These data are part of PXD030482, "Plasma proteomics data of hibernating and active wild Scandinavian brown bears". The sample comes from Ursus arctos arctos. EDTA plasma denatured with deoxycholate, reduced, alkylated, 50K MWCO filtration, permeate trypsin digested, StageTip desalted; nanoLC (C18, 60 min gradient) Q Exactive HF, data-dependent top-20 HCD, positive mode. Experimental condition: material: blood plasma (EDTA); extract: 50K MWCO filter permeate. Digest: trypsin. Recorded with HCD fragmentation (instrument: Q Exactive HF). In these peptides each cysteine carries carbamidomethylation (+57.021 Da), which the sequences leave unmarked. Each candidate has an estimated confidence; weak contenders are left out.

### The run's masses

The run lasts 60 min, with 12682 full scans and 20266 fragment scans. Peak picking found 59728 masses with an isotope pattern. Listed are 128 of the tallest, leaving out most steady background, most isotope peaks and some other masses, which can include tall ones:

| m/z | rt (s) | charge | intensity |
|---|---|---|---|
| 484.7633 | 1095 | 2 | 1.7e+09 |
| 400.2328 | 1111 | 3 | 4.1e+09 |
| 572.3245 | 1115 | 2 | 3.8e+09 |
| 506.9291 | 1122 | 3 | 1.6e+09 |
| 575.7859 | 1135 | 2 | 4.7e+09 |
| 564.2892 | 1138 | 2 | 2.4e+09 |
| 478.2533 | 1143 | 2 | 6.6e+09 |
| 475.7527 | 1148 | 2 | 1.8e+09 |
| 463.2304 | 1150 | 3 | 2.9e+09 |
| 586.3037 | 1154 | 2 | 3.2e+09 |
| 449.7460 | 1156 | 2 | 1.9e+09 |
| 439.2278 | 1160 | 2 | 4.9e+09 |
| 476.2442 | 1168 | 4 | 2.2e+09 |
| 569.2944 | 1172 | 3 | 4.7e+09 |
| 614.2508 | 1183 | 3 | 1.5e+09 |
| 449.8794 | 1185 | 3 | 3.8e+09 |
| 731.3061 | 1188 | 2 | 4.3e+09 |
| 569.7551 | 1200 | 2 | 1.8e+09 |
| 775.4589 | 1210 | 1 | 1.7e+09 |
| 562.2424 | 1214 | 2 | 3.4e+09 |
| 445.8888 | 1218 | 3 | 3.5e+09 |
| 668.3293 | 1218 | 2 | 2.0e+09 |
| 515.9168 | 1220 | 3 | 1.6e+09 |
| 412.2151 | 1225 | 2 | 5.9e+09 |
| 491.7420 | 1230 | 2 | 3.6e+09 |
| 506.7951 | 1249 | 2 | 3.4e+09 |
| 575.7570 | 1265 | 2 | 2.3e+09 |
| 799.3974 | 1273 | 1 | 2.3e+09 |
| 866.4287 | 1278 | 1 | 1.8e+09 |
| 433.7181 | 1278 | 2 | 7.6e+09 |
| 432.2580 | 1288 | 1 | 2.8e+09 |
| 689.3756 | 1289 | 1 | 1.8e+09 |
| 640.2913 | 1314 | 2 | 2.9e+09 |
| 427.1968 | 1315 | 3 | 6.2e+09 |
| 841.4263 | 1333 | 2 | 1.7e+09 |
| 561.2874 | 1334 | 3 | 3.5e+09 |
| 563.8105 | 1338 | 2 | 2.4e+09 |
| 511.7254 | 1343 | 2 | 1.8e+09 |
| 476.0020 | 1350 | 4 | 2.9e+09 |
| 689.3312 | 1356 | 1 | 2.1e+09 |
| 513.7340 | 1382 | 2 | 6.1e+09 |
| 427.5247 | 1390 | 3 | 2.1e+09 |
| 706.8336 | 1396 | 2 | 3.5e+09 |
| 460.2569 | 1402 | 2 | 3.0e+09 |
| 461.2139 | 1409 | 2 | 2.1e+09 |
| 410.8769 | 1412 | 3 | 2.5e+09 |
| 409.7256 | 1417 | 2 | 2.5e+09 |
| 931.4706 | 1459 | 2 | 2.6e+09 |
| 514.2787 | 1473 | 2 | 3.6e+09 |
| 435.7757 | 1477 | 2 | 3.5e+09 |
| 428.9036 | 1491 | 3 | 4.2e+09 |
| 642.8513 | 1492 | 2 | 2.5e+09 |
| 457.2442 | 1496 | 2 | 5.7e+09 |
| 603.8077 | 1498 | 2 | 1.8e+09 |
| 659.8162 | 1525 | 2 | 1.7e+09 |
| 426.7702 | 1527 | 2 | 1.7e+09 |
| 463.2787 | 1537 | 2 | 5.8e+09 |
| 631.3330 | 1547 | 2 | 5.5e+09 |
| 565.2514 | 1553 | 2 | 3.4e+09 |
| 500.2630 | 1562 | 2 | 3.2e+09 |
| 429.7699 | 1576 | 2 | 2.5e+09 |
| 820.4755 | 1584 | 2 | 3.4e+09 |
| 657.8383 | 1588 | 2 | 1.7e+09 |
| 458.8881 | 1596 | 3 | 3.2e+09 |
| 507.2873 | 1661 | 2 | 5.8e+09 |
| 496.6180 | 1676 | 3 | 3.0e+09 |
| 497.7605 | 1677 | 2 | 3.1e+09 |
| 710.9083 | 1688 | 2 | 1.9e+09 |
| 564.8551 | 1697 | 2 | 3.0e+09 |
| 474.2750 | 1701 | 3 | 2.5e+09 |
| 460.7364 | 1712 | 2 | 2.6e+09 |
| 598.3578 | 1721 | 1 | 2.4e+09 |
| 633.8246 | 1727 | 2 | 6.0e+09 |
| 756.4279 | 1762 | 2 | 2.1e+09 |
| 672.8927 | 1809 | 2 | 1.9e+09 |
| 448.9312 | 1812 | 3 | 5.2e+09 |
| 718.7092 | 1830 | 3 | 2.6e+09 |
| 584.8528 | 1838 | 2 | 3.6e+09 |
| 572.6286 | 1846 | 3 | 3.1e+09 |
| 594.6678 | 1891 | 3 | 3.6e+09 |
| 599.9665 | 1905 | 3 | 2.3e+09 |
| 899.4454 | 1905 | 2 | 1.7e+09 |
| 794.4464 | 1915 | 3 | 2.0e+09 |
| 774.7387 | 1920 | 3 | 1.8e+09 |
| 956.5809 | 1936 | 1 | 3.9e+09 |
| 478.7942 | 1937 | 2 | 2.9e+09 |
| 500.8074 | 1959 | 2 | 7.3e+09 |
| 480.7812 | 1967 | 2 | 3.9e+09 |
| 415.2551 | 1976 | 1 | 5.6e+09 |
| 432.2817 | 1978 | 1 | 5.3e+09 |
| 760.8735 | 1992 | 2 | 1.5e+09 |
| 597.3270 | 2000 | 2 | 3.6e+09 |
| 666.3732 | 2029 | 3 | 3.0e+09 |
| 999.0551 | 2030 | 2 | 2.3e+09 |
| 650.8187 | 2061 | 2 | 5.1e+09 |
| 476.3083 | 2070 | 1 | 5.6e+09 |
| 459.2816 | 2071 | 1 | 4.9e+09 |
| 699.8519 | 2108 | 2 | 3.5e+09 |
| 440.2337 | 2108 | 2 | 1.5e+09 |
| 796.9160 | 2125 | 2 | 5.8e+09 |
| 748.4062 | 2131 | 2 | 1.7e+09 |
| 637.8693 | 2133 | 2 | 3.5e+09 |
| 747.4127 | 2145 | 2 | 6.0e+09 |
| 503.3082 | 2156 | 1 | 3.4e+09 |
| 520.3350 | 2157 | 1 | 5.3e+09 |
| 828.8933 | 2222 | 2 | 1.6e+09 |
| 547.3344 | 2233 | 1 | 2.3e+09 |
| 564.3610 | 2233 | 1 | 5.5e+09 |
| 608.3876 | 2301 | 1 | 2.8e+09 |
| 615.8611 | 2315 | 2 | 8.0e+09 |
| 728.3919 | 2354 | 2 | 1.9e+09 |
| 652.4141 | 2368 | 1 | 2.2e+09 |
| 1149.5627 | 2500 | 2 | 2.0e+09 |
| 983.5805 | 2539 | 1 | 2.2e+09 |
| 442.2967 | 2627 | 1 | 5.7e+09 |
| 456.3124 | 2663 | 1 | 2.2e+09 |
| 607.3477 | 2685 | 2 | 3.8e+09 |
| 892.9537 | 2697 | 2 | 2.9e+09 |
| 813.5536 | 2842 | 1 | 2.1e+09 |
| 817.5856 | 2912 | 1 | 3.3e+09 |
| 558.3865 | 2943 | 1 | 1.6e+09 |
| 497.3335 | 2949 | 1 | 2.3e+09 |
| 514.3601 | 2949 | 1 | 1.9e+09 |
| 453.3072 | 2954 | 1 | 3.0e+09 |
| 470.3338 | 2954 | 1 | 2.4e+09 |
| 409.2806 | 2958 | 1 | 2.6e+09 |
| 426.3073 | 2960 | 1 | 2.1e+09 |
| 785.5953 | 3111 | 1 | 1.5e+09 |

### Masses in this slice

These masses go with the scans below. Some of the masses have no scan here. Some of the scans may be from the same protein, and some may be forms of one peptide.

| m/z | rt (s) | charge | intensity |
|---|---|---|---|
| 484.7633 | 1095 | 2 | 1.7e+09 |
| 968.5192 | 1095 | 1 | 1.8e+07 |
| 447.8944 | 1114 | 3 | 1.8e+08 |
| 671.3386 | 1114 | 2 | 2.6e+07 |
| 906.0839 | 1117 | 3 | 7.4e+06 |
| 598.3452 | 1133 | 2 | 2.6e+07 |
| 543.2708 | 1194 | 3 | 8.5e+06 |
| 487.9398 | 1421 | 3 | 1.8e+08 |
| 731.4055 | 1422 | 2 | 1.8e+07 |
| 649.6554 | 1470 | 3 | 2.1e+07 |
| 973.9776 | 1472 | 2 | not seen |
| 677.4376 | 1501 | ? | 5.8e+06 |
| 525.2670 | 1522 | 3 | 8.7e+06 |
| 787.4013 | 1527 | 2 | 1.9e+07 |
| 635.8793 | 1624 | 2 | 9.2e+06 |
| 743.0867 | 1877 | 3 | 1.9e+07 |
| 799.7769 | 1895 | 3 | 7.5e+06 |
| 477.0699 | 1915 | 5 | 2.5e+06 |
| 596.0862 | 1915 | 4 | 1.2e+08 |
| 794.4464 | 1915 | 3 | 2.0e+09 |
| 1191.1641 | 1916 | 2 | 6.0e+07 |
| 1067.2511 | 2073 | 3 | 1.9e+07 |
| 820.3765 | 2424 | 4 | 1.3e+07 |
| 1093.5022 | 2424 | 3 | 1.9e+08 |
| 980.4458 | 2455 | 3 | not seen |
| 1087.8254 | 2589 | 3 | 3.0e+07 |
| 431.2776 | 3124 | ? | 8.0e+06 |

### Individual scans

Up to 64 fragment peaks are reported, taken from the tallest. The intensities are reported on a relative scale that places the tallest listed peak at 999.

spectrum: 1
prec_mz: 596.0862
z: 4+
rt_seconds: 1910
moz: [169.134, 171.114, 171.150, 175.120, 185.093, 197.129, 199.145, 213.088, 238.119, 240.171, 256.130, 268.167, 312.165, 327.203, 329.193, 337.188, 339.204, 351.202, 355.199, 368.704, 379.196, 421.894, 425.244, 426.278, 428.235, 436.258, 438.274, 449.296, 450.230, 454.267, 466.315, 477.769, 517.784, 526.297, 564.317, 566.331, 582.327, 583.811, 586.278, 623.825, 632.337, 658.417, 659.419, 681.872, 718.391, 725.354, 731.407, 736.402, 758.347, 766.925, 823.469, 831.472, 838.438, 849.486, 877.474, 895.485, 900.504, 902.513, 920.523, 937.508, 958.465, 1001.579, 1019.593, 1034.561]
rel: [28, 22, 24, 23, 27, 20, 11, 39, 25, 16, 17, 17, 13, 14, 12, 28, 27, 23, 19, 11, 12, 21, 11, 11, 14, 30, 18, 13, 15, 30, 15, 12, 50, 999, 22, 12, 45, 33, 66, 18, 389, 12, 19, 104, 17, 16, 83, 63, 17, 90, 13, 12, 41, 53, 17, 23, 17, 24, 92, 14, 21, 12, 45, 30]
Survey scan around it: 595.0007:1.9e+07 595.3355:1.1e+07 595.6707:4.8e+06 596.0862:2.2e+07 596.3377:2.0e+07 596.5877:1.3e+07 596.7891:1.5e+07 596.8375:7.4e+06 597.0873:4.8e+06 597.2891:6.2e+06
Top hit: GPTVVQPGIAVVPDPVLRPCPGR [0.99]
Fragment matches:
m/z 169.134: int(VP-CO)
m/z 171.114: int(GI)
m/z 171.150: int(VV-CO)
m/z 175.120: y(1)+
m/z 185.093: int(PD-CO)
m/z 197.129: int(VP)
m/z 199.145: int(VV)
m/z 213.088: int(PD)
m/z 238.119: b(3)-H2O+
m/z 256.130: b(3)+
m/z 268.167: int(PGI)
m/z 312.165: y(3)-NH3+
m/z 327.203: a(4)+
m/z 329.193: y(3)+
m/z 337.188: b(4)-H2O+
m/z 339.204: int(PGIA)
m/z 351.202: y(9)+++
m/z 355.199: b(4)+
m/z 421.894: y(11)+++
m/z 425.244: int(DPVL)
m/z 428.235: y(7)++
m/z 436.258: b(5)-H2O+
m/z 438.274: int(PGIAV)
m/z 454.267: b(5)+
m/z 466.315: int(PVLR)
m/z 477.769: y(8)++
m/z 517.784: y(9)-NH3++
m/z 526.297: y(9)++
m/z 564.317: b(6)-H2O+
m/z 582.327: b(6)+
m/z 583.811: y(10)++
m/z 586.278: y(5)+
m/z 623.825: y(11)-NH3++
m/z 632.337: y(11)++
m/z 681.872: y(12)++
m/z 718.391: b(8)-H2O+
m/z 725.354: y(6)-NH3+
m/z 731.407: y(13)++
m/z 736.402: b(8)+
m/z 766.925: y(14)++
m/z 823.469: y(15)++
m/z 831.472: b(9)-H2O+
m/z 838.438: y(7)-NH3+
m/z 849.486: b(9)+
m/z 900.504: y(17)++
m/z 902.513: b(10)-H2O+
m/z 920.523: b(10)+
m/z 937.508: y(8)-NH3+
m/z 1001.579: b(11)-H2O+
m/z 1019.593: b(11)+
m/z 1034.561: y(9)-NH3+

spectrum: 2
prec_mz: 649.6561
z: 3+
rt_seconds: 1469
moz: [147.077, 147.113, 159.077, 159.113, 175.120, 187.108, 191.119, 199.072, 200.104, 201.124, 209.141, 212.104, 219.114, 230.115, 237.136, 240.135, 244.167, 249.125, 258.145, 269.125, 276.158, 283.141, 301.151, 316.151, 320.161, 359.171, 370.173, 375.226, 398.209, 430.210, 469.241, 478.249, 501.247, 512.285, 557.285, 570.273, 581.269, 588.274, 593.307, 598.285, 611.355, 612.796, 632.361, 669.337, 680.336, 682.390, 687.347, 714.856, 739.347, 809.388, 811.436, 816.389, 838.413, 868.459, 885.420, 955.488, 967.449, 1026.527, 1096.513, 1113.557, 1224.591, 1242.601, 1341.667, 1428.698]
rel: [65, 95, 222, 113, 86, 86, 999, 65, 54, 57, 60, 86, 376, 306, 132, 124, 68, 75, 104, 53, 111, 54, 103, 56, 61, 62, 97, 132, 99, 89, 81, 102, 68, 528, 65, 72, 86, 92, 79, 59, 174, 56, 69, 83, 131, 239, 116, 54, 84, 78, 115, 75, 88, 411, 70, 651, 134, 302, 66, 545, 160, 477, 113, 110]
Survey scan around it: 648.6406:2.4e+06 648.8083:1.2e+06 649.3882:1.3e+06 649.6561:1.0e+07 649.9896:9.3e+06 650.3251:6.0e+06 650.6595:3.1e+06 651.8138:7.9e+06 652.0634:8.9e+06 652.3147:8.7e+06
Top hit: AFTGAASVESASGEAVHVEK [0.99]
Fragment matches:
m/z 147.113: y(1)+
m/z 159.077: int(TG)
m/z 159.113: int(SV-CO)
m/z 187.108: int(SV)
m/z 191.119: a(2)+
m/z 200.104: int(GAA)
m/z 209.141: int(VH-CO)
m/z 212.104: int(TGA-H2O)
m/z 219.114: b(2)+
m/z 230.115: int(TGA)
m/z 237.136: int(VH)
m/z 249.125: int(FT)
m/z 258.145: y(2)-H2O+
m/z 276.158: y(2)+
m/z 301.151: int(TGAA)
m/z 316.151: int(SVE)
m/z 320.161: b(3)+
m/z 359.171: b(4)-H2O+
m/z 375.226: y(3)+
m/z 430.210: b(5)-H2O+
m/z 469.241: y(9)-H2O++
m/z 478.249: y(9)++
m/z 501.247: b(6)-H2O+
m/z 512.285: y(4)+
m/z 557.285: y(11)++
m/z 588.274: b(7)-H2O+
m/z 611.355: y(5)+
m/z 612.796: y(12)-H2O++
m/z 682.390: y(6)+
m/z 687.347: b(8)-H2O+
m/z 714.856: y(14)++
m/z 811.436: y(7)+
m/z 816.389: b(9)-H2O+
m/z 868.459: y(8)+
m/z 955.488: y(9)+
m/z 1026.527: y(10)+
m/z 1113.557: y(11)+
m/z 1224.591: y(12)-H2O+
m/z 1242.601: y(12)+
m/z 1341.667: y(13)+
m/z 1428.698: y(14)+

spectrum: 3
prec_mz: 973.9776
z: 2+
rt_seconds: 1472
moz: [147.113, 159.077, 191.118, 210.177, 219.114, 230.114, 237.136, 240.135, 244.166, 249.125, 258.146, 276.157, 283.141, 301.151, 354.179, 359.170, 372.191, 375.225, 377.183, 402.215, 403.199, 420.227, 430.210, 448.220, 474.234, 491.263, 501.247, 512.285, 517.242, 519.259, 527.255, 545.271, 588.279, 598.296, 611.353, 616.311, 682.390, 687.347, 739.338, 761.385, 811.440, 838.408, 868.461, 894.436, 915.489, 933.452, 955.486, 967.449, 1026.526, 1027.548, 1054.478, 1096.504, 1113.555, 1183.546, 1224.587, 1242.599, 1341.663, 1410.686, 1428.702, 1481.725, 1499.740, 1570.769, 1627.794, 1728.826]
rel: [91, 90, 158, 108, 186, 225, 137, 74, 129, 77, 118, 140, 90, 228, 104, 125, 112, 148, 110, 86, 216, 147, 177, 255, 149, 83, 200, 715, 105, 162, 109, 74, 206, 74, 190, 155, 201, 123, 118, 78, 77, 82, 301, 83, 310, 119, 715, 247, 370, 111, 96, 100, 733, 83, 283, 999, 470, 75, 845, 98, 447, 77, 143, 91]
Same neutral mass as scan 2, in a different charge state and at about the same time. Recurring here: that scan's y(7)+, y(8)+, y(9)+, y(10)+, y(11)+, y(12)+, y(13)+ and y(14)+.
Top hit: AFTGAASVESASGEAVHVEK [0.99]
Fragment matches:
m/z 147.113: y(1)+
m/z 159.077: int(TG)
m/z 191.118: a(2)+
m/z 219.114: b(2)+
m/z 230.114: int(TGA)
m/z 237.136: int(VH)
m/z 249.125: int(FT)
m/z 258.146: y(2)-H2O+
m/z 276.157: y(2)+
m/z 301.151: int(TGAA)
m/z 359.170: b(4)-H2O+
m/z 375.225: y(3)+
m/z 377.183: b(4)+
m/z 420.227: a(5)+
m/z 430.210: b(5)-H2O+
m/z 448.220: b(5)+
m/z 491.263: a(6)+
m/z 501.247: b(6)-H2O+
m/z 512.285: y(4)+
m/z 519.259: b(6)+
m/z 588.279: b(7)-H2O+
m/z 611.353: y(5)+
m/z 682.390: y(6)+
m/z 687.347: b(8)-H2O+
m/z 811.440: y(7)+
m/z 868.461: y(8)+
m/z 955.486: y(9)+
m/z 1026.526: y(10)+
m/z 1113.555: y(11)+
m/z 1224.587: y(12)-H2O+
m/z 1242.599: y(12)+
m/z 1341.663: y(13)+
m/z 1410.686: y(14)-H2O+
m/z 1428.702: y(14)+
m/z 1481.725: y(15)-H2O+
m/z 1499.740: y(15)+
m/z 1570.769: y(16)+
m/z 1627.794: y(17)+

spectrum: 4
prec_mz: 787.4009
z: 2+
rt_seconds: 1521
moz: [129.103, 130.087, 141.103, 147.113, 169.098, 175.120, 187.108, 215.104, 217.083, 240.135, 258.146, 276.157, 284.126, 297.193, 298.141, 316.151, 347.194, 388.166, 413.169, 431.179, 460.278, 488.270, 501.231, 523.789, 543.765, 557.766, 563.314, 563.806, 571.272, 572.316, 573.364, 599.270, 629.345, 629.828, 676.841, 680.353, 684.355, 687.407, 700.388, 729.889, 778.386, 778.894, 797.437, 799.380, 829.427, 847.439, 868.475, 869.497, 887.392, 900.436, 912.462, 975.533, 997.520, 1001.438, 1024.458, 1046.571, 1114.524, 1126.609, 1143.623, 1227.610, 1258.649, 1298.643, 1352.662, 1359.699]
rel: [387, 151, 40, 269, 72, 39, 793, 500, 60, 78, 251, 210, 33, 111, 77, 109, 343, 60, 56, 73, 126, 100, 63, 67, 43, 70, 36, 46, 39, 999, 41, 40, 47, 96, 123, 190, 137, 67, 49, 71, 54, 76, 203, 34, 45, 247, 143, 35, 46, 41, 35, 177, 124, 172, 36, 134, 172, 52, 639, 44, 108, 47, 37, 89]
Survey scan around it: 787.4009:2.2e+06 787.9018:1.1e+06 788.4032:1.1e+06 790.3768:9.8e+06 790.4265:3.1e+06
Top hit: DVTDPAKCNLLAEK [0.99]
Fragment matches:
m/z 129.103: y(1)-H2O+
m/z 130.087: y(1)-NH3+
m/z 141.103: int(PA-CO)
m/z 147.113: y(1)+
m/z 169.098: int(PA)
m/z 187.108: a(2)+
m/z 215.104: b(2)+
m/z 217.083: int(TD)
m/z 258.146: y(2)-H2O+
m/z 276.157: y(2)+
m/z 284.126: int(DPA)
m/z 297.193: int(PAK)
m/z 298.141: b(3)-H2O+
m/z 316.151: b(3)+
m/z 347.194: y(3)+
m/z 388.166: int(CNL)
m/z 413.169: b(4)-H2O+
m/z 431.179: b(4)+
m/z 460.278: y(4)+
m/z 488.270: y(8)++
m/z 523.789: y(9)++
m/z 557.766: b(10)++
m/z 563.314: y(10)-H2O++
m/z 563.806: y(10)-NH3++
m/z 571.272: a(6)+
m/z 572.316: y(10)++
m/z 573.364: y(5)+
m/z 599.270: b(6)+
m/z 629.828: y(11)++
m/z 680.353: y(12)++
m/z 684.355: int(PAKCNL)
m/z 687.407: y(6)+
m/z 729.889: y(13)++
m/z 778.894: prec-NH3++
m/z 829.427: y(7)-H2O+
m/z 847.439: y(7)+
m/z 887.392: b(8)+
m/z 975.533: y(8)+
m/z 1001.438: b(9)+
m/z 1046.571: y(9)+
m/z 1114.524: b(10)+
m/z 1143.623: y(10)+
m/z 1227.610: b(11)+
m/z 1258.649: y(11)+
m/z 1298.643: b(12)+
m/z 1359.699: y(12)+

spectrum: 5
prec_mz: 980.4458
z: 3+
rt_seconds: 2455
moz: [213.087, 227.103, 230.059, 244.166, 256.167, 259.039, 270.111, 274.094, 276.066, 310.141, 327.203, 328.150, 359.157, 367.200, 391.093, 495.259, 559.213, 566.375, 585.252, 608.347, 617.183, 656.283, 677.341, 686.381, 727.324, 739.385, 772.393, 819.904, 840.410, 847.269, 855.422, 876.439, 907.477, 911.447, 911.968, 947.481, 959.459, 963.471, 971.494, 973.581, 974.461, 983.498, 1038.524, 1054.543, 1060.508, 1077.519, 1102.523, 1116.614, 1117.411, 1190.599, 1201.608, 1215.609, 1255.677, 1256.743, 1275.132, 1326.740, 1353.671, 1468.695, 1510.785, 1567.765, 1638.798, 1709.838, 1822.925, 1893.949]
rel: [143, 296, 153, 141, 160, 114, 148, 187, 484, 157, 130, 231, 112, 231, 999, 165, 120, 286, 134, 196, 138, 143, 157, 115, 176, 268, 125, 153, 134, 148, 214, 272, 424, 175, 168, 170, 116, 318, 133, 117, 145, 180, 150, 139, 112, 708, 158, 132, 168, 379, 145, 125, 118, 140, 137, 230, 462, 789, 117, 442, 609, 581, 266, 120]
Top hit: CDDPETEQAALAAVDYINSHMLQGYK [0.99]
Fragment matches:
m/z 213.087: int(DP)
m/z 227.103: int(PE)
m/z 256.167: int(AAL)
m/z 276.066: b(2)+
m/z 310.141: int(PET-H2O)
m/z 327.203: int(AALA)
m/z 328.150: int(PET)
m/z 359.157: int(TEQ)
m/z 367.200: y(3)+
m/z 391.093: b(3)+
m/z 495.259: y(4)+
m/z 585.252: int(PETEQ)
m/z 608.347: y(5)+
m/z 617.183: b(5)+
m/z 677.341: y(11)++
m/z 739.385: y(6)+
m/z 819.904: y(14)++
m/z 847.269: b(7)+
m/z 855.422: y(15)++
m/z 876.439: y(7)+
m/z 911.968: y(16)++
m/z 947.481: y(17)++
m/z 963.471: y(8)+
m/z 1038.524: y(19)-NH3++
m/z 1060.508: y(9)-NH3+
m/z 1077.519: y(9)+
m/z 1117.411: b(10)+
m/z 1190.599: y(10)+
m/z 1275.132: y(23)++
m/z 1353.671: y(11)+
m/z 1468.695: y(12)+
m/z 1567.765: y(13)+
m/z 1638.798: y(14)+
m/z 1709.838: y(15)+
m/z 1822.925: y(16)+
m/z 1893.949: y(17)+

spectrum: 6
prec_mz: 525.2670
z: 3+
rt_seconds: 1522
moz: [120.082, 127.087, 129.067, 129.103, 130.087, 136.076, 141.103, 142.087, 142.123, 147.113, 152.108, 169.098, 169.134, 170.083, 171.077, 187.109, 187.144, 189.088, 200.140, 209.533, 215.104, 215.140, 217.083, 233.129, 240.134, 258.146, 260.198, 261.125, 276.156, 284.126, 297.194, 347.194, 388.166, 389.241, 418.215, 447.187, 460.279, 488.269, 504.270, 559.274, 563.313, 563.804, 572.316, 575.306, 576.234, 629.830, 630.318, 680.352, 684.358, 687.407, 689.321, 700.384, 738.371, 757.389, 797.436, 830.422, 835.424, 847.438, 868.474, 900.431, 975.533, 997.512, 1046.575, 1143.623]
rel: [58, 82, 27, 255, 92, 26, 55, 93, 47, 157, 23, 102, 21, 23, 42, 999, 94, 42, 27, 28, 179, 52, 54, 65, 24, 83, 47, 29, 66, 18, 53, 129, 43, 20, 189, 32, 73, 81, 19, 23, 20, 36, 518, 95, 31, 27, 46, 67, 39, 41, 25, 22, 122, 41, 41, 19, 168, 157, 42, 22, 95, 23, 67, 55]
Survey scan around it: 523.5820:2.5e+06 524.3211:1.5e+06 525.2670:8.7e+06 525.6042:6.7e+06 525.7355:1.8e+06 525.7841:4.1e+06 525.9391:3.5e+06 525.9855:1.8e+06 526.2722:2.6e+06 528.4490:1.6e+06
The same neutral mass as scan 4, in a different charge state and at about the same time. Recurring here: scan 4's y(7)+, y(8)+, y(8)++, y(9)+, y(10)+, y(10)++, y(11)++ and y(12)++.
Top hit: DVTDPAKCNLLAEK [0.90]
Fragment matches:
m/z 129.103: y(1)-H2O+
m/z 130.087: y(1)-NH3+
m/z 141.103: int(PA-CO)
m/z 147.113: y(1)+
m/z 169.098: int(PA)
m/z 187.109: a(2)+
m/z 189.088: int(TD-CO)
m/z 200.140: int(AK)
m/z 215.104: b(2)+
m/z 217.083: int(TD)
m/z 258.146: y(2)-H2O+
m/z 276.156: y(2)+
m/z 284.126: int(DPA)
m/z 297.194: int(PAK)
m/z 347.194: y(3)+
m/z 388.166: int(CNL)
m/z 460.279: y(4)+
m/z 488.269: y(8)++
m/z 563.313: y(10)-H2O++
m/z 563.804: y(10)-NH3++
m/z 572.316: y(10)++
m/z 629.830: y(11)++
m/z 680.352: y(12)++
m/z 687.407: y(6)+
m/z 847.438: y(7)+
m/z 975.533: y(8)+
m/z 1046.575: y(9)+
m/z 1143.623: y(10)+

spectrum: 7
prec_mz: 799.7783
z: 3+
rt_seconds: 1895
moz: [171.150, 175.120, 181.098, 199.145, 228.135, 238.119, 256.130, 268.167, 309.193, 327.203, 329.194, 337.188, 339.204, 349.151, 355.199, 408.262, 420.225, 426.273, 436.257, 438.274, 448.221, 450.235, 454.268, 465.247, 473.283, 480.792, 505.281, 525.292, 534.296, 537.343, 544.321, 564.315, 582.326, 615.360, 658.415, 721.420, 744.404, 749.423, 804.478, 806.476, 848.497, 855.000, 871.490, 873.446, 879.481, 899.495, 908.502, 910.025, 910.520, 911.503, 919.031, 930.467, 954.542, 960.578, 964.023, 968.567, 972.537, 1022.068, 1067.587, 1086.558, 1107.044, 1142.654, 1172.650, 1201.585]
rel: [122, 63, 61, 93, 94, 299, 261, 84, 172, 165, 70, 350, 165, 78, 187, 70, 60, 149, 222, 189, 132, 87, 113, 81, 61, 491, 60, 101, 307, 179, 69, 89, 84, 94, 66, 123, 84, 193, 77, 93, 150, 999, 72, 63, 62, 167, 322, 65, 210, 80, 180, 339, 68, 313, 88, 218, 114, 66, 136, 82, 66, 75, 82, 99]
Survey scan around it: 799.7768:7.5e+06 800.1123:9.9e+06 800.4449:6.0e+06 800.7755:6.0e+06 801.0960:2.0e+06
Top hit: GPTVVQPGIAVVPDP(+15.99)VLRPCPGR [0.15] or GPTVVQPGIAVVPDPVLRP(+15.99)CPGR [0.10] or GPTVVQPGIAVVPDPVLRPCP(+15.99)GR [0.10]
The doubt is over which residue is modified.
Fragment matches under the best match:
m/z 175.120: y(1)+
m/z 228.135: a(3)+
m/z 238.119: b(3)-H2O+
m/z 256.130: b(3)+
m/z 268.167: int(PGI)
m/z 327.203: a(4)+
m/z 329.194: y(3)+
m/z 337.188: b(4)-H2O+
m/z 339.204: int(PGIA)
m/z 355.199: b(4)+
m/z 426.273: a(5)+
m/z 436.257: b(5)-H2O+
m/z 438.274: int(PGIAV)
m/z 454.268: b(5)+
m/z 534.296: y(9)++
m/z 537.343: int(PGIAVV)
m/z 564.315: b(6)-H2O+
m/z 582.326: b(6)+
m/z 899.495: y(17)-H2O++
m/z 908.502: y(17)++
m/z 954.542: y(8)+
m/z 964.023: y(18)-NH3++
m/z 972.537: y(18)++
m/z 1022.068: y(19)++
m/z 1067.587: y(9)+

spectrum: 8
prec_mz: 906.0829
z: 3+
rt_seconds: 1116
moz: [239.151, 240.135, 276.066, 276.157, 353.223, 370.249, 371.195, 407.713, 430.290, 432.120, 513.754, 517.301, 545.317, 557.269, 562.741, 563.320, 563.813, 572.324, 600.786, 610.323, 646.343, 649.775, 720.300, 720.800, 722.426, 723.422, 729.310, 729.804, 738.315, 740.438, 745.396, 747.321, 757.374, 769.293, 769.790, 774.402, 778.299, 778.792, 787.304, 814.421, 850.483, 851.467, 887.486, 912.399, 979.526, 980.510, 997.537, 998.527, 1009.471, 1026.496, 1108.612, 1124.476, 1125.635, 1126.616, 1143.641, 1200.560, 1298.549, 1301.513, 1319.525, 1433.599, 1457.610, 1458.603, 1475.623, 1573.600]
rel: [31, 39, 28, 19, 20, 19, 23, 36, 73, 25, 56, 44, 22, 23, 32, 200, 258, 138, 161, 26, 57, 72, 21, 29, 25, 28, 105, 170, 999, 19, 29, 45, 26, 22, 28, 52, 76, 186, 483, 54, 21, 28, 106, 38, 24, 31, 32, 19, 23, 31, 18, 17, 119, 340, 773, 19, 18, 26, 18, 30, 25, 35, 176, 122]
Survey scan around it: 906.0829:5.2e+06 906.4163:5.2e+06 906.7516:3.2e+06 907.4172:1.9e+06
Top hit: Q(+0.98)DGQFSVLFAKCDSSPDSAEDVRR via the M+1 peak [0.35] or QDGQ(+0.98)FSVLFAKCDSSPDSAEDVRR via the M+1 peak [0.15] or QDGQFSVLFAKCDSSPDSAEDVRR via the M+2 peak [0.05]
A deamidated peptide is hard to tell from a heavier isotope of the unmodified one.
Fragment matches under the best match:
m/z 407.713: y(7)-H2O++
m/z 430.290: y(3)+
m/z 513.754: y(9)-H2O++
m/z 545.317: y(4)+
m/z 557.269: y(10)-H2O++
m/z 600.786: y(11)-H2O++
m/z 738.315: y(13)-H2O++
m/z 745.396: y(6)+
m/z 747.321: y(13)++
m/z 814.421: y(7)-H2O+
m/z 1026.496: y(18)++
m/z 1200.560: y(11)-H2O+
m/z 1475.623: y(13)-H2O+

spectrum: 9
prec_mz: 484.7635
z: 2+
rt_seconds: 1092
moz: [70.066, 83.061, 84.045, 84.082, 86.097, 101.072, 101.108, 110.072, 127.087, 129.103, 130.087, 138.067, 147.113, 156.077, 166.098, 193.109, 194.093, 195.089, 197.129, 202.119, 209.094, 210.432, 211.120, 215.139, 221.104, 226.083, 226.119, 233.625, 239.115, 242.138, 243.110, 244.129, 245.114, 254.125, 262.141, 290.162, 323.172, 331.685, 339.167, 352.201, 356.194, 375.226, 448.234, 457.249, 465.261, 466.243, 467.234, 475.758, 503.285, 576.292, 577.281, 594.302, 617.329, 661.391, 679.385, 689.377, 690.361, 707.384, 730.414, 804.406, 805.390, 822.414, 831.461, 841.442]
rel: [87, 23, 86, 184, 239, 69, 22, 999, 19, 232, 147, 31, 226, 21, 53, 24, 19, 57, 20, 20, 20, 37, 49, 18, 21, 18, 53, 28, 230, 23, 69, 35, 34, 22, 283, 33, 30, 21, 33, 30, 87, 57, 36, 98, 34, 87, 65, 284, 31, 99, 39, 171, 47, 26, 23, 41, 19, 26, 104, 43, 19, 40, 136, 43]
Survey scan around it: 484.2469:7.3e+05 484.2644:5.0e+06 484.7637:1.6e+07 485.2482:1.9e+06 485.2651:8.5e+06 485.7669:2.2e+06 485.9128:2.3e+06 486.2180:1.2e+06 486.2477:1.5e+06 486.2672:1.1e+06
Top hit: HTLNQIDK [0.99]
Fragment matches:
m/z 84.045: immonium Q-NH3
m/z 84.082: immonium K-NH3
m/z 86.097: immonium L/I
m/z 101.072: immonium Q
m/z 101.108: immonium K
m/z 110.072: immonium H
m/z 129.103: y(1)-H2O+
m/z 130.087: y(1)-NH3+
m/z 147.113: y(1)+
m/z 197.129: int(TL-H2O)
m/z 211.120: a(2)+
m/z 215.139: int(TL)
m/z 221.104: b(2)-H2O+
m/z 233.625: b(4)++
m/z 239.115: b(2)+
m/z 243.110: int(NQ)
m/z 244.129: y(2)-H2O+
m/z 245.114: y(2)-NH3+
m/z 262.141: y(2)+
m/z 352.201: b(3)+
m/z 356.194: int(LNQ)
m/z 375.226: y(3)+
m/z 448.234: b(4)-H2O+
m/z 466.243: b(4)+
m/z 475.758: prec-H2O++
m/z 503.285: y(4)+
m/z 576.292: b(5)-H2O+
m/z 577.281: b(5)-NH3+
m/z 594.302: b(5)+
m/z 617.329: y(5)+
m/z 689.377: b(6)-H2O+
m/z 690.361: b(6)-NH3+
m/z 707.384: b(6)+
m/z 730.414: y(6)+
m/z 804.406: b(7)-H2O+
m/z 805.390: b(7)-NH3+
m/z 822.414: b(7)+
m/z 831.461: y(7)+

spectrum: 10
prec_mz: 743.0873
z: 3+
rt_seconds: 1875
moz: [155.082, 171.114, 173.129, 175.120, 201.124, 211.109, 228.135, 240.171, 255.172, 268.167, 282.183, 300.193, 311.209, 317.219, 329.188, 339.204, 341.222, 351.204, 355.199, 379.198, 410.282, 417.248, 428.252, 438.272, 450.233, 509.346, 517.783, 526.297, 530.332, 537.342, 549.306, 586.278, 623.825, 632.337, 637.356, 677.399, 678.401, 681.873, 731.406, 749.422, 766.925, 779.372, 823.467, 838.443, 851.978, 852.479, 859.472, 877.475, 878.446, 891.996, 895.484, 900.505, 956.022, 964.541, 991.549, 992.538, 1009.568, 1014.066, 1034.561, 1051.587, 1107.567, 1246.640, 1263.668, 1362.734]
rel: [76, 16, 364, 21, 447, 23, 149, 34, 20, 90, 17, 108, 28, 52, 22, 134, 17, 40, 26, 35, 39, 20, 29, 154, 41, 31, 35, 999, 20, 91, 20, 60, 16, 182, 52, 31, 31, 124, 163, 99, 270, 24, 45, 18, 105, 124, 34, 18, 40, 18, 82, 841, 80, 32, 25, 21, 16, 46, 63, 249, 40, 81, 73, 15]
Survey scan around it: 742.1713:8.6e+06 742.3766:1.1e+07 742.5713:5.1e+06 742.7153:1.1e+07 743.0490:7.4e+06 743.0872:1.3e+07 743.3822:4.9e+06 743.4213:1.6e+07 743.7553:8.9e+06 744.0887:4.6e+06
Relative to scan 1, the neutral mass is about 154.08 Da lighter. Recurring here: scan 1's y(5)+, y(9)++, y(11)++, y(12)++, y(13)++, y(14)++, y(15)++ and y(17)++. Shifted by that mass: scan 1's b(4)+ to 201.124 (b(2)+ here), b(5)+ to 300.193 (b(3)+ here), b(6)+ to 428.252 (b(4)+ here).
Top hit: TVVQPGIAVVPDPVLRPCPGR [0.99]
Fragment matches:
m/z 155.082: int(PG)
m/z 171.114: int(GI)
m/z 173.129: a(2)+
m/z 175.120: y(1)+
m/z 201.124: b(2)+
m/z 228.135: int(VQ)
m/z 268.167: int(PGI)
m/z 282.183: b(3)-H2O+
m/z 300.193: b(3)+
m/z 339.204: int(PGIA)
m/z 341.222: int(GIAV)
m/z 428.252: b(4)+
m/z 438.272: int(PGIAV)
m/z 517.783: y(9)-NH3++
m/z 526.297: y(9)++
m/z 537.342: int(PGIAVV)
m/z 586.278: y(5)+
m/z 623.825: y(11)-NH3++
m/z 632.337: y(11)++
m/z 677.399: b(7)-H2O+
m/z 681.873: y(12)++
m/z 731.406: y(13)++
m/z 749.422: b(8)-NH3+
m/z 766.925: y(14)++
m/z 823.467: y(15)++
m/z 838.443: y(7)-NH3+
m/z 851.978: y(16)++
m/z 852.479: y(16)++ M+1
m/z 891.996: y(17)-NH3++
m/z 900.505: y(17)++
m/z 956.022: y(18)-NH3++
m/z 964.541: y(18)++
m/z 1014.066: y(19)++
m/z 1034.561: y(9)-NH3+
m/z 1051.587: y(9)+
m/z 1246.640: y(11)-NH3+
m/z 1263.668: y(11)+
m/z 1362.734: y(12)+

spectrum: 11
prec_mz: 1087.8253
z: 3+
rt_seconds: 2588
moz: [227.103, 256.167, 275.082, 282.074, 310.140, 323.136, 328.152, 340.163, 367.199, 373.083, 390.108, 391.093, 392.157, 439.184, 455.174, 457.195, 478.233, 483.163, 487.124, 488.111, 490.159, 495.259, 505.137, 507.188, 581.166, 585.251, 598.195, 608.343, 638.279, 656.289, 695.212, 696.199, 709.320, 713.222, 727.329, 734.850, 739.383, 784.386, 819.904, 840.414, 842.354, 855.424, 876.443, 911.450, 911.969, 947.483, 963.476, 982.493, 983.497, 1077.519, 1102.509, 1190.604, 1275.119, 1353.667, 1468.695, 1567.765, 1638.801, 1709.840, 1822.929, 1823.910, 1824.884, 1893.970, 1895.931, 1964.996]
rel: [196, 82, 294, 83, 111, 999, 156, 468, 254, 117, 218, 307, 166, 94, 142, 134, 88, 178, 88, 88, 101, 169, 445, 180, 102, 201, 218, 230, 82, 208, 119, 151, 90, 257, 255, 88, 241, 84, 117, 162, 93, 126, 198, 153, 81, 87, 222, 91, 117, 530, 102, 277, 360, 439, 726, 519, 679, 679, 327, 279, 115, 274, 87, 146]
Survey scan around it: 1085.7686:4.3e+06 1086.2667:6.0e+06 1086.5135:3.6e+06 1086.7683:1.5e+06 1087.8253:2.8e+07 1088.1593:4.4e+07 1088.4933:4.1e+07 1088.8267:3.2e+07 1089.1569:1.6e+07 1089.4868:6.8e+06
Compared with scan 5, the neutral mass is about 322.14 Da heavier. Recurring here: that scan's y(14)++, y(15)+, y(15)++, y(16)+, y(16)++, y(17)+, y(17)++ and y(23)++. Shifted by that mass: that scan's b(2)+ to 598.195 (b(5)+ here), b(3)+ to 713.222 (b(6)+ here).
Top hit: (-17.03)-QPNCDDPETEQAALAAVDYINSHMLQGYK [0.99]
Fragment matches:
m/z 227.103: int(PE)
m/z 256.167: int(AAL)
m/z 275.082: int(NC)
m/z 310.140: int(PET-H2O)
m/z 323.136: b(3)+
m/z 328.152: int(PET)
m/z 367.199: y(3)+
m/z 390.108: int(NCD)
m/z 391.093: int(CDD)
m/z 455.174: a(4)+
m/z 457.195: int(PETE)
m/z 478.233: y(4)-NH3+
m/z 483.163: b(4)+
m/z 495.259: y(4)+
m/z 505.137: int(NCDD)
m/z 581.166: b(5)-NH3+
m/z 585.251: int(PETEQ)
m/z 598.195: b(5)+
m/z 608.343: y(5)+
m/z 656.289: int(PETEQA)
m/z 695.212: b(6)-H2O+
m/z 696.199: b(6)-NH3+
m/z 713.222: b(6)+
m/z 734.850: y(12)++
m/z 739.383: y(6)+
m/z 784.386: y(13)++
m/z 819.904: y(14)++
m/z 855.424: y(15)++
m/z 876.443: y(7)+
m/z 911.969: y(16)++
m/z 947.483: y(17)++
m/z 963.476: y(8)+
m/z 1077.519: y(9)+
m/z 1190.604: y(10)+
m/z 1275.119: y(23)++
m/z 1353.667: y(11)+
m/z 1468.695: y(12)+
m/z 1567.765: y(13)+
m/z 1638.801: y(14)+
m/z 1709.840: y(15)+
m/z 1822.929: y(16)+
m/z 1893.970: y(17)+
m/z 1964.996: y(18)+

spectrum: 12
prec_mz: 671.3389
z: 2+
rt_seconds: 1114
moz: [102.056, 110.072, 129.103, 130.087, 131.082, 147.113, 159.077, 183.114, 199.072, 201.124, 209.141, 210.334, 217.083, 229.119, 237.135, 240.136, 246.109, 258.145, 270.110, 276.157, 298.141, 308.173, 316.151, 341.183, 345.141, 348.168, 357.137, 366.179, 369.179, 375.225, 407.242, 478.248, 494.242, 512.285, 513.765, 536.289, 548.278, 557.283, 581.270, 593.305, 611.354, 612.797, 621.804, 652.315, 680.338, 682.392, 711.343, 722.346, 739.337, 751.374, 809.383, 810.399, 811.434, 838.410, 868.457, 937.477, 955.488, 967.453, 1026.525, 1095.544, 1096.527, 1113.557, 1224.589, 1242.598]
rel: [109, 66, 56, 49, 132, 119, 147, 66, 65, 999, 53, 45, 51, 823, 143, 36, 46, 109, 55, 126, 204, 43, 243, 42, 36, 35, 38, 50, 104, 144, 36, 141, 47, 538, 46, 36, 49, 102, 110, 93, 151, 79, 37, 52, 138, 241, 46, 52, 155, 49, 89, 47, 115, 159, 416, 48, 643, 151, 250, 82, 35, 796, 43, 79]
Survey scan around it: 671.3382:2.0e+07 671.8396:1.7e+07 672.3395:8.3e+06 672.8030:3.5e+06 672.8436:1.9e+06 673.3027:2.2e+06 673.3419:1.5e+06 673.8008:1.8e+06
Against scan 3, the neutral mass is about 605.28 Da lighter. Recurring here: scan 3's y(5)+, y(6)+, y(7)+, y(8)+, y(9)+, y(10)+, y(11)+ and y(12)+.
Top hit: VESASGEAVHVEK [0.99]
Fragment matches:
m/z 102.056: immonium E
m/z 110.072: immonium H
m/z 129.103: y(1)-H2O+
m/z 130.087: y(1)-NH3+
m/z 131.082: int(SA-CO)
m/z 147.113: y(1)+
m/z 159.077: int(SA)
m/z 199.072: int(ES-H2O)
m/z 201.124: a(2)+
m/z 209.141: int(VH-CO)
m/z 217.083: int(ES)
m/z 229.119: b(2)+
m/z 237.135: int(VH)
m/z 246.109: int(SAS)
m/z 258.145: y(2)-H2O+
m/z 276.157: y(2)+
m/z 298.141: b(3)-H2O+
m/z 308.173: int(AVH)
m/z 316.151: b(3)+
m/z 345.141: int(ASGE)
m/z 348.168: int(HVE-H2O)
m/z 366.179: int(HVE)
m/z 369.179: b(4)-H2O+
m/z 375.225: y(3)+
m/z 407.242: int(AVHV)
m/z 478.248: y(9)++
m/z 512.285: y(4)+
m/z 513.765: y(10)++
m/z 548.278: y(11)-H2O++
m/z 557.283: y(11)++
m/z 611.354: y(5)+
m/z 612.797: y(12)-H2O++
m/z 621.804: y(12)++
m/z 682.392: y(6)+
m/z 811.434: y(7)+
m/z 868.457: y(8)+
m/z 937.477: y(9)-H2O+
m/z 955.488: y(9)+
m/z 967.453: b(10)+
m/z 1026.525: y(10)+
m/z 1095.544: y(11)-H2O+
m/z 1096.527: y(11)-NH3+
m/z 1113.557: y(11)+
m/z 1224.589: y(12)-H2O+
m/z 1242.598: y(12)+

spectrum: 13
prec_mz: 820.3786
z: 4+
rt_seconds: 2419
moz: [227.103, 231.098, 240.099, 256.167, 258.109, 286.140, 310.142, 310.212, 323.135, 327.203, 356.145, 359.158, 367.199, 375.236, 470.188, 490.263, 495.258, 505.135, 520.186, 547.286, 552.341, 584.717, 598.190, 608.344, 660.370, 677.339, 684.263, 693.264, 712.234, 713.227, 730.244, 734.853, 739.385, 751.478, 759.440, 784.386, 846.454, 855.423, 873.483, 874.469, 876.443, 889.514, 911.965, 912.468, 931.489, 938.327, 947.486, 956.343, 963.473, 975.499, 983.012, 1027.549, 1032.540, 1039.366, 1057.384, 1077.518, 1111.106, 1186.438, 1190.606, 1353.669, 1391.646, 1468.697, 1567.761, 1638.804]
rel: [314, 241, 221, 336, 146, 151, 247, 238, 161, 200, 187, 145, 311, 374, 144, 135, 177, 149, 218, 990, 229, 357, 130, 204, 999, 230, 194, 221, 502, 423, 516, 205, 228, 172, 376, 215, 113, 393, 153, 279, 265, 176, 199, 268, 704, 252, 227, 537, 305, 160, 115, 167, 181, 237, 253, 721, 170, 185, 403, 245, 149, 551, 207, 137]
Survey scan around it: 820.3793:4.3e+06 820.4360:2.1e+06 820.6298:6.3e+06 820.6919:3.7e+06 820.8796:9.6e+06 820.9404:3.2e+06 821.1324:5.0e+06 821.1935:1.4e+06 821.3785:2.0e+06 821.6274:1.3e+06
Relative to scan 11, this peptide measures about 17.03 Da heavier. Shared peaks include that scan's y(12)+, y(12)++, y(13)+, y(13)++, y(14)+, y(15)++, y(16)++ and y(17)++. Shifted by that mass: scan 11's b(6)+ to 730.244.
Top hit: QPNCDDPETEQAALAAVDYINSHMLQGYK [0.99]
Fragment matches:
m/z 227.103: int(PE)
m/z 231.098: int(ET)
m/z 240.099: int(EQ-H2O)
m/z 256.167: int(AAL)
m/z 258.109: int(EQ)
m/z 286.140: int(AVD)
m/z 323.135: b(3)-NH3+
m/z 327.203: int(AALA)
m/z 359.158: int(TEQ)
m/z 367.199: y(3)+
m/z 495.258: y(4)+
m/z 505.135: int(NCDD)
m/z 598.190: b(5)-NH3+
m/z 608.344: y(5)+
m/z 677.339: y(11)++
m/z 712.234: b(6)-H2O+
m/z 713.227: b(6)-NH3+
m/z 730.244: b(6)+
m/z 734.853: y(12)++
m/z 739.385: y(6)+
m/z 784.386: y(13)++
m/z 855.423: y(15)++
m/z 876.443: y(7)+
m/z 911.965: y(16)++
m/z 912.468: y(16)++ M+1
m/z 938.327: b(8)-H2O+
m/z 947.486: y(17)++
m/z 956.343: b(8)+
m/z 963.473: y(8)+
m/z 983.012: y(18)++
m/z 1057.384: b(9)+
m/z 1077.518: y(9)+
m/z 1186.438: b(10)+
m/z 1190.606: y(10)+
m/z 1353.669: y(11)+
m/z 1468.697: y(12)+
m/z 1567.761: y(13)+
m/z 1638.804: y(14)+

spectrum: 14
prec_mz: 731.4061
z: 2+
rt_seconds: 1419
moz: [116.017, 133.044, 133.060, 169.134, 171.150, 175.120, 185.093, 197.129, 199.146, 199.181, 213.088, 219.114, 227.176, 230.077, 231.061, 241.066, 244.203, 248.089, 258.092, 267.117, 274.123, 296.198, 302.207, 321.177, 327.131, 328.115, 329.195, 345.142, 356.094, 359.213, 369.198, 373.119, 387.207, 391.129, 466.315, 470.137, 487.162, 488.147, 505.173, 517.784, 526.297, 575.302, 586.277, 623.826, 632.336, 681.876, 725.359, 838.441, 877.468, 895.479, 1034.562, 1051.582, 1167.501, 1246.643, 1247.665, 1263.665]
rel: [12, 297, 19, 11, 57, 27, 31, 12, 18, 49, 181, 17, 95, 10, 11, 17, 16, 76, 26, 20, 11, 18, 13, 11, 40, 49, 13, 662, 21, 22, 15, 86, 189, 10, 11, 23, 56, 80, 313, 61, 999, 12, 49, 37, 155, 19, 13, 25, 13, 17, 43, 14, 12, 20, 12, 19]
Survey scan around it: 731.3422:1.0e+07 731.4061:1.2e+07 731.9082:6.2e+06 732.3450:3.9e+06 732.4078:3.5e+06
Relative to scan 10, this peptide measures about 765.44 Da lighter. The peaks in common include scan 10's y(1)+, y(5)+, y(9)+, y(9)++, y(11)+, y(11)++ and y(12)++.
Top hit: VVPDPVLRPCPGR [0.99]
Fragment matches:
m/z 133.044: immonium C(cam)
m/z 171.150: a(2)+
m/z 175.120: y(1)+
m/z 199.146: b(2)+
m/z 296.198: b(3)+
m/z 329.195: y(3)+
m/z 466.315: int(PVLR)
m/z 517.784: y(9)-NH3++
m/z 526.297: y(9)++
m/z 575.302: y(10)-NH3++
m/z 586.277: y(5)+
m/z 623.826: y(11)-NH3++
m/z 632.336: y(11)++
m/z 681.876: y(12)++
m/z 725.359: y(6)-NH3+
m/z 838.441: y(7)-NH3+
m/z 1034.562: y(9)-NH3+
m/z 1051.582: y(9)+
m/z 1246.643: y(11)-NH3+
m/z 1263.665: y(11)+

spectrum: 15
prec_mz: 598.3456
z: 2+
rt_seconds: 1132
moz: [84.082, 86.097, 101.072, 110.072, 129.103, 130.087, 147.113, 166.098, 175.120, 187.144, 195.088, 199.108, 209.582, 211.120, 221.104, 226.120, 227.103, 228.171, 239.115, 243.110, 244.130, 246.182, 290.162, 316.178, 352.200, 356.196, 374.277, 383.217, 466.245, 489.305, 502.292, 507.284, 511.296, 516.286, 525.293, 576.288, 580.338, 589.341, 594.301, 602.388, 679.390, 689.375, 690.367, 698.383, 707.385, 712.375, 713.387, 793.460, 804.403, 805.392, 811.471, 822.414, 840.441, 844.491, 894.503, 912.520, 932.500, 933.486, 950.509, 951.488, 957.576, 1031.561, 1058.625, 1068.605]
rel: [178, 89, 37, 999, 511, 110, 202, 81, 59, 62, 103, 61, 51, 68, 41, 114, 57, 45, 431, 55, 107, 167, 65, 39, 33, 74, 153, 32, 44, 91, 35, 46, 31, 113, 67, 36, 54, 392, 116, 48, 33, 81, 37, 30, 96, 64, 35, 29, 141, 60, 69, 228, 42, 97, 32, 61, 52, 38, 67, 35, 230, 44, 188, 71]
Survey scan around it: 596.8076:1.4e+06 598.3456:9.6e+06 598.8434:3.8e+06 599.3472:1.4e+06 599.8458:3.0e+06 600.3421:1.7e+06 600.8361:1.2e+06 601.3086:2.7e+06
Compared with scan 9, this peptide measures about 227.16 Da heavier. Recurring here: that scan's b(2)+, b(3)+, b(4)+, b(5)+, b(6)+, b(7)+ and y(1)+. Shifted by that mass: scan 9's y(2)+ to 489.305 (y(4)+ here), y(3)+ to 602.388 (y(5)+ here), y(5)+ to 844.491 (y(7)+ here), y(6)+ to 957.576 (y(8)+ here), y(7)+ to 1058.625 (y(9)+ here).
Top hit: HTLNQIDKVK [0.99]
Fragment matches:
m/z 84.082: immonium K-NH3
m/z 86.097: immonium L/I
m/z 101.072: immonium Q
m/z 110.072: immonium H
m/z 129.103: y(1)-H2O+
m/z 130.087: y(1)-NH3+
m/z 147.113: y(1)+
m/z 211.120: a(2)+
m/z 221.104: b(2)-H2O+
m/z 228.171: y(2)-H2O+
m/z 239.115: b(2)+
m/z 243.110: int(NQ)
m/z 244.130: int(DK)
m/z 246.182: y(2)+
m/z 352.200: b(3)+
m/z 356.196: int(LNQ)
m/z 374.277: y(3)+
m/z 466.245: b(4)+
m/z 489.305: y(4)+
m/z 516.286: b(9)-H2O++
m/z 525.293: b(9)++
m/z 576.288: b(5)-H2O+
m/z 589.341: prec-H2O++
m/z 594.301: b(5)+
m/z 602.388: y(5)+
m/z 679.390: a(6)+
m/z 689.375: b(6)-H2O+
m/z 707.385: b(6)+
m/z 804.403: b(7)-H2O+
m/z 805.392: b(7)-NH3+
m/z 822.414: b(7)+
m/z 844.491: y(7)+
m/z 932.500: b(8)-H2O+
m/z 933.486: b(8)-NH3+
m/z 950.509: b(8)+
m/z 957.576: y(8)+
m/z 1031.561: b(9)-H2O+
m/z 1058.625: y(9)+

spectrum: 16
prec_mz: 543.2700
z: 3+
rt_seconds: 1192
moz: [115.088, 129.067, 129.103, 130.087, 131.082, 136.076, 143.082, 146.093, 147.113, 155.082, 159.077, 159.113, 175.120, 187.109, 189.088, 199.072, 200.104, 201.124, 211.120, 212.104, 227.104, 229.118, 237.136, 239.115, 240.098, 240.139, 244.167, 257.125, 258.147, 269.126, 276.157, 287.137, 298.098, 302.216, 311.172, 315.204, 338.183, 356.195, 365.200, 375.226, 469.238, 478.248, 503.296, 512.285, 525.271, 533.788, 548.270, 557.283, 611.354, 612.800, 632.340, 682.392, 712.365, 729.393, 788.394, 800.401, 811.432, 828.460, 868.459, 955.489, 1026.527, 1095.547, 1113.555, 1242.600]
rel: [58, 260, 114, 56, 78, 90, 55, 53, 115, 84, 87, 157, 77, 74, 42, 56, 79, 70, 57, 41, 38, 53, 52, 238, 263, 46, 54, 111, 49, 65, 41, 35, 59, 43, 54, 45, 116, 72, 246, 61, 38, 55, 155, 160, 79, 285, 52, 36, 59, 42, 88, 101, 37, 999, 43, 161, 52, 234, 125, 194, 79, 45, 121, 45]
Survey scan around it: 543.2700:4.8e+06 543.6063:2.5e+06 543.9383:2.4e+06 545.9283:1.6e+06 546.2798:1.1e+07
Compared with scan 12, the neutral mass is about 286.12 Da heavier. Recurring here: that scan's y(7)+, y(8)+, y(9)+, y(9)++, y(10)+, y(11)+, y(11)++ and y(12)+.
Top hit: GAASVESASGEAVHVEK [0.99]
Fragment matches:
m/z 129.067: b(2)+
m/z 129.103: y(1)-H2O+
m/z 130.087: y(1)-NH3+
m/z 147.113: y(1)+
m/z 200.104: b(3)+
m/z 258.147: y(2)-H2O+
m/z 269.126: b(4)-H2O+
m/z 276.157: y(2)+
m/z 287.137: b(4)+
m/z 375.226: y(3)+
m/z 469.238: y(9)-H2O++
m/z 478.248: y(9)++
m/z 512.285: y(4)+
m/z 557.283: y(11)++
m/z 611.354: y(5)+
m/z 612.800: y(12)-H2O++
m/z 682.392: y(6)+
m/z 811.432: y(7)+
m/z 868.459: y(8)+
m/z 955.489: y(9)+
m/z 1026.527: y(10)+
m/z 1095.547: y(11)-H2O+
m/z 1113.555: y(11)+
m/z 1242.600: y(12)+

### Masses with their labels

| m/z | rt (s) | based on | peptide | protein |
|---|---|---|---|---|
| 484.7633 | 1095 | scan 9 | HTLNQIDK | AHSG |
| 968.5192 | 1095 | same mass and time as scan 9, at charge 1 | HTLNQIDK | AHSG |
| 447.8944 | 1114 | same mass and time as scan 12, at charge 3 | VESASGEAVHVEK | AHSG |
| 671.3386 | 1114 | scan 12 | VESASGEAVHVEK | AHSG |
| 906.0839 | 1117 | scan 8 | Q(+0.98)DGQFSVLFAKCDSSPDSAEDVRR via the M+1 peak (only a guess) | AHSG, if the peptide is right |
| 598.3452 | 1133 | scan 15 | HTLNQIDKVK | AHSG |
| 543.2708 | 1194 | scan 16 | GAASVESASGEAVHVEK | AHSG |
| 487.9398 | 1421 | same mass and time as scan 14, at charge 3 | VVPDPVLRPCPGR | AHSG |
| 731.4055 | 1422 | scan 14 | VVPDPVLRPCPGR | AHSG |
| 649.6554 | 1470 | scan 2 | AFTGAASVESASGEAVHVEK | AHSG |
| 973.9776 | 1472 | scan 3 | AFTGAASVESASGEAVHVEK | AHSG |
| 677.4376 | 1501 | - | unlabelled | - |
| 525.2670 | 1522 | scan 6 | DVTDPAKCNLLAEK | AHSG |
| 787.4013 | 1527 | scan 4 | DVTDPAKCNLLAEK | AHSG |
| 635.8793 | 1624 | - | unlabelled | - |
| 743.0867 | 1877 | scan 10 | TVVQPGIAVVPDPVLRPCPGR | AHSG |
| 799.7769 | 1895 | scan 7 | GPTVVQPGIAVVPDP(+15.99)VLRPCPGR (only a guess) | AHSG, if the peptide is right |
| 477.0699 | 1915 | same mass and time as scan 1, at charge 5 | GPTVVQPGIAVVPDPVLRPCPGR | AHSG |
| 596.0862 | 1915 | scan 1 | GPTVVQPGIAVVPDPVLRPCPGR | AHSG |
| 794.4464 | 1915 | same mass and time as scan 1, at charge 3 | GPTVVQPGIAVVPDPVLRPCPGR | AHSG |
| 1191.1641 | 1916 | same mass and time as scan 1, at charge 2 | GPTVVQPGIAVVPDPVLRPCPGR | AHSG |
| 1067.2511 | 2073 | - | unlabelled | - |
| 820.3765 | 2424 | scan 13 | QPNCDDPETEQAALAAVDYINSHMLQGYK | AHSG |
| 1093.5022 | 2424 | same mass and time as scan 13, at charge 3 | QPNCDDPETEQAALAAVDYINSHMLQGYK | AHSG |
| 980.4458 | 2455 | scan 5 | CDDPETEQAALAAVDYINSHMLQGYK | AHSG |
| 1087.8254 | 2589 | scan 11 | (-17.03)-QPNCDDPETEQAALAAVDYINSHMLQGYK | AHSG |
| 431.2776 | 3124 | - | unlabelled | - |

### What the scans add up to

- Scans 1, 2, 3, 4, 5, 6, 9, 10, 11, 12, 13, 14, 15 and 16: 11 peptides of Alpha-2-HS-glycoprotein (AHSG, A0A384D8Z2, Ursus maritimus). These scans cover residues 29-67, 212-225 and 316-358 of its 364 residues. Scans 7 and 8 may belong here too.